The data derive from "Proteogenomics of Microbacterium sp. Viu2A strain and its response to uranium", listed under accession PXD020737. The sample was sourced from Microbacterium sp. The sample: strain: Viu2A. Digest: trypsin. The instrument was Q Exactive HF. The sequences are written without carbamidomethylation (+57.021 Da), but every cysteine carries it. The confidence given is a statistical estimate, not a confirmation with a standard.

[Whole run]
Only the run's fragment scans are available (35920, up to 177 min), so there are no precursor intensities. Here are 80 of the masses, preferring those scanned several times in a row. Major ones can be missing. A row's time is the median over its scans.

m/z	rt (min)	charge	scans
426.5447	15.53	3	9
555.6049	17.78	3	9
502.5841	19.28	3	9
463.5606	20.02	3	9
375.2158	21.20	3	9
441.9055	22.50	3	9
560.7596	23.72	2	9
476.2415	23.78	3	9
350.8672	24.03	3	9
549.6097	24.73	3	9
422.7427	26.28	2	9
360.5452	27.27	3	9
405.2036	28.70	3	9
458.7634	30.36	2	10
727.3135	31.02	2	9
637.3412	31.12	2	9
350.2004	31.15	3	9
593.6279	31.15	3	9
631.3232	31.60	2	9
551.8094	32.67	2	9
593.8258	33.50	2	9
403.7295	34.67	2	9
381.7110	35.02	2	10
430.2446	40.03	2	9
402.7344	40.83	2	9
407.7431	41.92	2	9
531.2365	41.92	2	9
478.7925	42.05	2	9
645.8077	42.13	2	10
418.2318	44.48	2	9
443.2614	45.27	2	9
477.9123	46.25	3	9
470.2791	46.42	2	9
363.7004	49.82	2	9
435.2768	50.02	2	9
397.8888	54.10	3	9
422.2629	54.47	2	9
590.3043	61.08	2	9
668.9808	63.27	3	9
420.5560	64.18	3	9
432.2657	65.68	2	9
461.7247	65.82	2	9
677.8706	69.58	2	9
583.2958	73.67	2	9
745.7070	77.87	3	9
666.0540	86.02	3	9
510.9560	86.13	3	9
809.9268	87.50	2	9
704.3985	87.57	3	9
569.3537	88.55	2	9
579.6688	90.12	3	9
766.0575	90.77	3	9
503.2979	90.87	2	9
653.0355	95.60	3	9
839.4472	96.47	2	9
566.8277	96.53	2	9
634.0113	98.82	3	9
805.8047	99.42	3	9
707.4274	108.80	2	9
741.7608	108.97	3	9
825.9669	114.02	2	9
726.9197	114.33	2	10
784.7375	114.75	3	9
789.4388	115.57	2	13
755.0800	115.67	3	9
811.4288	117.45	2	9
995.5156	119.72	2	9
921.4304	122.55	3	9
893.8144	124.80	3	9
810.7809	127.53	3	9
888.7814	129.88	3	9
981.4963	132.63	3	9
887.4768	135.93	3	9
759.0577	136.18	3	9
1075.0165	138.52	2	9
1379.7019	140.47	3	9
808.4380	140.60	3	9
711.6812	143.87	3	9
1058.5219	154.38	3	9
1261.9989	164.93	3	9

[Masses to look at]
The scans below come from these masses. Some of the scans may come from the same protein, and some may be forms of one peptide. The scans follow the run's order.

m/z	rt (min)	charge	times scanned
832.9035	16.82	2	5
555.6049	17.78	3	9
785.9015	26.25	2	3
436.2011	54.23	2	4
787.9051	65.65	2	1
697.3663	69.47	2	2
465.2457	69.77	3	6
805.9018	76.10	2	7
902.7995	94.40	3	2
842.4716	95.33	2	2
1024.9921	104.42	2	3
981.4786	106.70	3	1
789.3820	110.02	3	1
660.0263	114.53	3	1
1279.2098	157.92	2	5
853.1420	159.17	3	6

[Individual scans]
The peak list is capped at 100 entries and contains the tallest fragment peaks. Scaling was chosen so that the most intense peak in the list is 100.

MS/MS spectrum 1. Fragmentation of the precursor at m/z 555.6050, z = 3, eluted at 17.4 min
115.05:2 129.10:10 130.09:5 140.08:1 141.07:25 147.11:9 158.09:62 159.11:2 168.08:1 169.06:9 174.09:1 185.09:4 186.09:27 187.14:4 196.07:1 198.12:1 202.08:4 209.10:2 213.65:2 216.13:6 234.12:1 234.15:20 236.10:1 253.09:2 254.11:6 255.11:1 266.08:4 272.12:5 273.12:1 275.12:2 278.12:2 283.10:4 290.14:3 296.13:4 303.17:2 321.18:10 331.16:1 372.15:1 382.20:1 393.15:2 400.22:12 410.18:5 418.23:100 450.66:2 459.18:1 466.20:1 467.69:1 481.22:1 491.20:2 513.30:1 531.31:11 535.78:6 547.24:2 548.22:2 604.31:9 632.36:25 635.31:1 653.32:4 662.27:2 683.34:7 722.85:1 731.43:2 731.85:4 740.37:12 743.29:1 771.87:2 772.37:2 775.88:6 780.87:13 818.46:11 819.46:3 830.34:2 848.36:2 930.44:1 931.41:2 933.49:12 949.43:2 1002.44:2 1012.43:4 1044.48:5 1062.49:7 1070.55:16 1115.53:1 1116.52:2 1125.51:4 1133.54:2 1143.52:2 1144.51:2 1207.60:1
Matched peaks: 147.11 y_1, 234.15 y_2, 321.18 y_3, 418.23 y_4, 531.31 y_5, 632.36 y_6, 731.43 y_7, 818.46 y_8, 933.49 y_9, 1070.55 y_10, 535.78 y_10 2+, 1207.60 y_11, 604.31 y_11 2+, 683.34 y_13 2+, 740.37 y_14 2+, 775.88 y_15 2+, 186.09 b_2, 467.69 b_9 2+, 129.10 y_1-H2O, 130.09 y_1-NH3, 216.13 y_2-H2O, 303.17 y_3-H2O, 400.22 y_4-H2O, 513.30 y_5-H2O, 731.85 y_14-NH3 2+, 168.08 b_2-H2O, 169.06 b_2-NH3, 283.10 b_3-NH3, 459.18 b_9-NH3 2+, 158.09 a_2, 174.09 int(NS-CO), 185.09 int(PS), 202.08 int(NS), 209.10 int(AH), 253.09 int(HD), 254.11 int(PSS-H2O), 255.11 int(ANS-H2O), 272.12 int(PSS), 273.12 int(ANS), 275.12 int(HH), 278.12 int(SAH-H2O), 296.13 int(SAH), 410.18 int(NSAH)
Peptide: NANSAHHDSVTLPSSK
Assignment confidence: 99%

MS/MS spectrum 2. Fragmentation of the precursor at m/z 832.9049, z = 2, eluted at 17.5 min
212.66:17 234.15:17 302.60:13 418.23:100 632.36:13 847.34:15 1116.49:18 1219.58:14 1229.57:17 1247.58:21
Same neutral mass as scan 1, at another charge and at about the same time. The peaks in common include scan 1's y_2, y_4 and y_6.
Matched peaks: 234.15 y_2, 418.23 y_4, 632.36 y_6, 847.34 b_8, 1247.58 b_12, 1116.49 b_11-H2O, 1229.57 b_12-H2O, 1219.58 a_12
Peptide: NANSAHHDSVTLPSSK
Assignment confidence: 90%

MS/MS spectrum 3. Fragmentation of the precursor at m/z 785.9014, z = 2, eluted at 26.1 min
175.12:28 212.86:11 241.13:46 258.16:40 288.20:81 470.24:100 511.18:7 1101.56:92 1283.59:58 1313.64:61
Matched peaks: 175.12 y_1, 288.20 y_2, 1101.56 y_12, 1313.64 y_14, 258.16 b_2, 470.24 b_4, 1283.59 b_14, 241.13 b_2-NH3
Peptide: TRPDGQGGAVGTGELR
Assignment confidence: 90%

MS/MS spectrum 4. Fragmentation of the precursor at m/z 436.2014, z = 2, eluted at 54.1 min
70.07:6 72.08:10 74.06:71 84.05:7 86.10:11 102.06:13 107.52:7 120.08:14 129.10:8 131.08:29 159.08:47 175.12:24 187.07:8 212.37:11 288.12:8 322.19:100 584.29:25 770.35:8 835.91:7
Matched peaks: 175.12 y_1, 322.19 y_2, 584.29 y_4, 770.35 y_6, 159.08 b_2, 288.12 b_3, 74.06 a_1, 131.08 a_2, 187.07 int(GE), 84.05 imm(E-H2O), 102.06 imm(E), 120.08 imm(F)
Peptide: TGEFDFR
Assignment confidence: 99%

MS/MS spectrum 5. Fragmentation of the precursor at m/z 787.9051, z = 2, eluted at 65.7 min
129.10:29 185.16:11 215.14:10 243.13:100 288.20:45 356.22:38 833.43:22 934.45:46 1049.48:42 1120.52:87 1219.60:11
Matched peaks: 288.20 y_2, 833.43 y_8, 934.45 y_9, 1049.48 y_10, 1120.52 y_11, 1219.60 y_12, 243.13 b_2, 356.22 b_3, 215.14 a_2
Peptide: LELVADTGSTNADLR
Assignment confidence: 99%

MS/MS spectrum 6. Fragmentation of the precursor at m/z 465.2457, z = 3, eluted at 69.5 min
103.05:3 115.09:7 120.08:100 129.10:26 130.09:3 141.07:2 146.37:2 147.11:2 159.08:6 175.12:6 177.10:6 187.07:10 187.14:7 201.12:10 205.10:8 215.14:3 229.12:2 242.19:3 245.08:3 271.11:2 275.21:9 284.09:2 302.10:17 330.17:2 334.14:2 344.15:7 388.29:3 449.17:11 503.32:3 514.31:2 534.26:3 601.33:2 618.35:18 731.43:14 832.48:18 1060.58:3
Matched peaks: 147.11 y_1, 275.21 y_2, 388.29 y_3, 503.32 y_4, 618.35 y_5, 731.43 y_6, 832.48 y_7, 1060.58 y_9, 205.10 b_2, 334.14 b_3, 449.17 b_4, 129.10 y_1-H2O, 130.09 y_1-NH3, 601.33 y_5-NH3, 177.10 a_2, 159.08 int(GE-CO), 187.07 int(GE), 187.14 int(IT-CO), 201.12 int(DI-CO), 215.14 int(IT), 229.12 int(DI), 242.19 int(LK), 245.08 int(ED), 284.09 int(GED-H2O), 302.10 int(GED), 330.17 int(DIT), 344.15 int(LDD), 120.08 imm(F)
Peptide: FGEDITLDDLKK
Assignment confidence: 99%

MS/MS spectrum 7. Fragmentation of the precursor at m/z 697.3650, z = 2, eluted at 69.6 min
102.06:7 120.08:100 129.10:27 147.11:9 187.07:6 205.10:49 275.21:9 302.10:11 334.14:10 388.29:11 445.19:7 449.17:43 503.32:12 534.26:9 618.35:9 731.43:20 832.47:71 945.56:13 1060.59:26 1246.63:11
Same neutral mass as scan 6, in a different charge state and at about the same time. The peaks in common include scan 6's y_1, y_2, y_3, y_4, y_5, y_6, y_7 and y_9.
Matched peaks: 147.11 y_1, 275.21 y_2, 388.29 y_3, 503.32 y_4, 618.35 y_5, 731.43 y_6, 832.47 y_7, 945.56 y_8, 1060.59 y_9, 205.10 b_2, 334.14 b_3, 449.17 b_4, 129.10 y_1-H2O, 187.07 int(GE), 302.10 int(GED), 445.19 int(TLDD), 102.06 imm(E), 120.08 imm(F)
Peptide: FGEDITLDDLKK
Assignment confidence: 99%

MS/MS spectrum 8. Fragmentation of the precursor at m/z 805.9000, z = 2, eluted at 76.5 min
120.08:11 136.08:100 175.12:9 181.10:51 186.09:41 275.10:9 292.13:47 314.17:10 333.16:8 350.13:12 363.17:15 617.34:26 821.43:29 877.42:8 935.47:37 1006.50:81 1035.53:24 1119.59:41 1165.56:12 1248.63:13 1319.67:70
Matched peaks: 175.12 y_1, 617.34 y_6, 821.43 y_8, 935.47 y_9, 1006.50 y_10, 1119.59 y_11, 1248.63 y_12, 1319.67 y_13, 292.13 b_2, 363.17 b_3, 275.10 b_2-NH3, 186.09 int(AN), 314.17 int(AEL), 120.08 imm(F), 136.08 imm(Y)
Peptide: YQAELANGFGNLASR
Assignment confidence: 99%

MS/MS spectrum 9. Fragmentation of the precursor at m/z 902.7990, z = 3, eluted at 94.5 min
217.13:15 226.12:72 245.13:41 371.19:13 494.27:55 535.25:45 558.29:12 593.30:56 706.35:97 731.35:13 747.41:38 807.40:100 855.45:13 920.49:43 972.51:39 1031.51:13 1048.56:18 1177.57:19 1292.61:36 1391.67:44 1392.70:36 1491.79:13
Matched peaks: 494.27 y_4, 706.35 y_6, 807.40 y_7, 920.49 y_8, 1048.56 y_9, 1177.57 y_10, 1292.61 y_11, 1391.67 y_12, 747.41 b_7, 972.51 b_9, 1031.51 y_9-NH3, 217.13 int(PF-CO), 226.12 int(PQ), 245.13 int(PF), 371.19 int(EQL), 558.29 int(PFVVD)
Peptide: IVKDAGYPQPFVVDEQLTPDATFR
Assignment confidence: 90%

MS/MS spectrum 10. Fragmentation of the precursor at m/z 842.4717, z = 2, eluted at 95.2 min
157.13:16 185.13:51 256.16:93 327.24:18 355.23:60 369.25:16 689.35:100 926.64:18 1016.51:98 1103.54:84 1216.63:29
Matched peaks: 689.35 y_6, 1016.51 y_9, 1103.54 y_10, 1216.63 y_11, 185.13 b_2, 256.16 b_3, 355.23 b_4, 157.13 a_2, 327.24 a_4
Peptide: ALAVLLSPVMPQSTEK
Assignment confidence: 90%

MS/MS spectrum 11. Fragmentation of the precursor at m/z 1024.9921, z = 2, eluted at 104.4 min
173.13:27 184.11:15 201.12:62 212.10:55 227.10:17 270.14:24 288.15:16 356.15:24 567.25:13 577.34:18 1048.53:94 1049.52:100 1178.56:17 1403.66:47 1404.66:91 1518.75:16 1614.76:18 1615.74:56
Matched peaks: 577.34 y_5, 1048.53 y_10, 1403.66 y_13, 1614.76 y_15, 201.12 b_2, 288.15 b_3, 270.14 b_3-H2O, 173.13 a_2, 184.11 int(PN-CO), 212.10 int(PN), 227.10 int(PE), 356.15 int(PEE), 1049.52 y_10 iso1
Peptide: TVSFPNPEEPGAMDLAFAR
Assignment confidence: 90%

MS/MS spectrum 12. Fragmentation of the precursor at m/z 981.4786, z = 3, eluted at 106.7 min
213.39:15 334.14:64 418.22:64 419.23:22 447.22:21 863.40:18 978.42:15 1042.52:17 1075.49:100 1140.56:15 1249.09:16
Matched peaks: 418.22 y_3, 863.40 y_8, 978.42 y_9, 1075.49 y_10, 334.14 b_3, 447.22 b_4, 419.23 a_4
Peptide: ADFILANDPDADRLAVAVPDASTADGWR
Assignment confidence: 60%
Other contenders: other (40%)

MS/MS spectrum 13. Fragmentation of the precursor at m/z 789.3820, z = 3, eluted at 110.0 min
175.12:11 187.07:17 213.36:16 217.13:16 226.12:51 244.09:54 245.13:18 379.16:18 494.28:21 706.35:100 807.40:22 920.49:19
Compared with scan 9, the neutral mass is about 340.25 Da lighter. Recurring here: scan 9's y_4, y_6, y_7 and y_8.
Matched peaks: 175.12 y_1, 494.28 y_4, 706.35 y_6, 807.40 y_7, 920.49 y_8, 187.07 b_2, 244.09 b_3, 217.13 int(PF-CO), 226.12 int(PQ), 245.13 int(PF)
Peptide: DAGYPQPFVVDEQLTPDATFR
Assignment confidence: 90%

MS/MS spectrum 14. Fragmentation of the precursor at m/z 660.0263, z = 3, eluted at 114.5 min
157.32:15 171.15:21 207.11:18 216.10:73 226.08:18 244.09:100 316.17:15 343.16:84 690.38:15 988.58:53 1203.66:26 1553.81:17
Matched peaks: 690.38 y_6, 988.58 y_9, 1203.66 y_11, 244.09 b_2, 343.16 b_3, 226.08 b_2-H2O, 216.10 a_2
Peptide: NEVVSFVSQGLKDLSISR
Assignment confidence: 90%

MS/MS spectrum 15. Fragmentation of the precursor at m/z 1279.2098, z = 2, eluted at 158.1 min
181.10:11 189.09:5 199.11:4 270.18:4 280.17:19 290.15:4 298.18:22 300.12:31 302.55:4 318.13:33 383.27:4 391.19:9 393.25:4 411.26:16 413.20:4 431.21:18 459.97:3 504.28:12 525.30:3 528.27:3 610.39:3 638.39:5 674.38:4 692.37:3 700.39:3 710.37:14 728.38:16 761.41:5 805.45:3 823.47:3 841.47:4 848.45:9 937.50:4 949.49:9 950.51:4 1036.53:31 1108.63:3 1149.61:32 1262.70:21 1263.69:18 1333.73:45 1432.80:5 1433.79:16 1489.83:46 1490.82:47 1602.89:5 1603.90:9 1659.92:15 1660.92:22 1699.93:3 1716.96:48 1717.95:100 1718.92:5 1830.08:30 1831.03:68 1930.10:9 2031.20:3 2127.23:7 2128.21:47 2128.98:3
Matched peaks: 290.15 y_2, 391.19 y_3, 504.28 y_4, 674.38 y_6, 761.41 y_7, 848.45 y_8, 949.49 y_9, 1036.53 y_10, 1149.61 y_11, 1262.70 y_12, 1333.73 y_13, 1432.80 y_14, 1489.83 y_15, 1602.89 y_16, 1659.92 y_17, 1716.96 y_18, 2127.23 y_22, 189.09 b_2, 318.13 b_3, 431.21 b_4, 528.27 b_5, 728.38 b_7, 841.47 b_8, 1699.93 y_18-NH3, 300.12 b_3-H2O, 413.20 b_4-H2O, 710.37 b_7-H2O, 823.47 b_8-H2O, 937.50 b_10-H2O, 700.39 a_7, 181.10 int(PT-H2O), 199.11 int(PT), 270.18 int(VLG), 280.17 int(PTV-H2O), 298.18 int(PTV), 411.26 int(LPTV), 525.30 int(PTVLGG), 1490.82 y_15 iso1, 1603.90 y_16 iso1, 1660.92 y_17 iso1
Peptide: STELPTVLGGLGVAILSTSSGLLTDR
Assignment confidence: 99%

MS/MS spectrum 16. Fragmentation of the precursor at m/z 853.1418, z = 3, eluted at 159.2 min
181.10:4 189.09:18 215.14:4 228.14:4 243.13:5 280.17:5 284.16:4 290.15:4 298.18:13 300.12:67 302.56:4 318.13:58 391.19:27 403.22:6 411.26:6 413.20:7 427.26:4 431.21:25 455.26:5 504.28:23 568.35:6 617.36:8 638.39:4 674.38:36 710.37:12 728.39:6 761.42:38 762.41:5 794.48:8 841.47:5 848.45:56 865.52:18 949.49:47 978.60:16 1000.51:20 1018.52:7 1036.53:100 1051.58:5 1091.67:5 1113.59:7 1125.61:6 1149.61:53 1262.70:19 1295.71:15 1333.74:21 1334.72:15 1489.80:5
Same neutral mass as scan 15, in a different charge state. The peaks in common include that scan's y_7, y_8, y_9, y_10, y_11, y_12, y_13 and y_15.
Matched peaks: 290.15 y_2, 391.19 y_3, 504.28 y_4, 617.36 y_5, 674.38 y_6, 761.42 y_7, 848.45 y_8, 949.49 y_9, 1036.53 y_10, 1149.61 y_11, 1262.70 y_12, 1333.74 y_13, 1489.80 y_15, 189.09 b_2, 318.13 b_3, 431.21 b_4, 728.39 b_7, 841.47 b_8, 1125.61 b_12, 1295.71 b_14, 1018.52 y_10-H2O, 300.12 b_3-H2O, 413.20 b_4-H2O, 710.37 b_7-H2O, 403.22 a_4, 215.14 int(LT), 228.14 int(LGG), 243.13 int(EL), 280.17 int(PTV-H2O), 298.18 int(PTV), 411.26 int(LPTV)
Peptide: STELPTVLGGLGVAILSTSSGLLTDR
Assignment confidence: 99%

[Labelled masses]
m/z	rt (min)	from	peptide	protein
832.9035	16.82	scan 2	NANSAHHDSVTLPSSK	rpsH
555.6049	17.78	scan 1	NANSAHHDSVTLPSSK	rpsH
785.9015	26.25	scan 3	TRPDGQGGAVGTGELR	ferredoxin--NADP(+) reductase (A0AAJ5SKX8)
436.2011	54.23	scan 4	TGEFDFR	MoxR family ATPase (A0AAD3X435)
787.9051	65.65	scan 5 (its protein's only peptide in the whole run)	LELVADTGSTNADLR	Biotin--[acetyl-CoA-carboxylase] ligase (A0ACD4B2F8) (rests on one peptide)
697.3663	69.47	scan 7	FGEDITLDDLKK	ferredoxin--NADP(+) reductase (A0AAJ5SKX8)
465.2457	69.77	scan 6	FGEDITLDDLKK	ferredoxin--NADP(+) reductase (A0AAJ5SKX8)
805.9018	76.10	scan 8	YQAELANGFGNLASR	metG
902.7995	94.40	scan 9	IVKDAGYPQPFVVDEQLTPDATFR	Phospho-sugar mutase (A0AAD3ZYJ1)
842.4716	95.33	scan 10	ALAVLLSPVMPQSTEK	metG
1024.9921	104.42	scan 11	TVSFPNPEEPGAMDLAFAR	Phospho-sugar mutase (A0AAD3ZYJ1)
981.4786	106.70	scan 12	ADFILANDPDADRLAVAVPDASTADGWR (uncertain)	Phospho-sugar mutase (A0AAD3ZYJ1), if the peptide is right
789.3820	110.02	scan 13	DAGYPQPFVVDEQLTPDATFR	Phospho-sugar mutase (A0AAD3ZYJ1)
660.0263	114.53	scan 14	NEVVSFVSQGLKDLSISR	metG
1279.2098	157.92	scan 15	STELPTVLGGLGVAILSTSSGLLTDR	rpsH
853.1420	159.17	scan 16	STELPTVLGGLGVAILSTSSGLLTDR	rpsH

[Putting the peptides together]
- Scans 1, 2, 15 and 16: 2 peptides of Small ribosomal subunit protein uS8 (rpsH, A0A4Y4B6G3, Microbacterium maritypicum). These scans cover residues 16-31 and 91-116 of its 132 residues.
- Scans 3, 6 and 7: 2 peptides of ferredoxin--NADP(+) reductase (PWF71_13845, A0AAJ5SKX8, Microbacterium maritypicum). These scans cover residues 81-92 and 296-311 of its 457 residues.
- Scans 8, 10 and 14: 3 peptides of Methionine--tRNA ligase (metG, A0AAD3X567, Microbacterium maritypicum). These scans cover residues 199-216, 353-367 and 467-482 of its 530 residues.
- Scans 9, 11 and 13: 3 peptides of Phospho-sugar mutase (F6W70_15245, A0AAD3ZYJ1, Microbacterium maritypicum). These scans cover residues 252-294 of its 556 residues. Scan 12 may belong here too.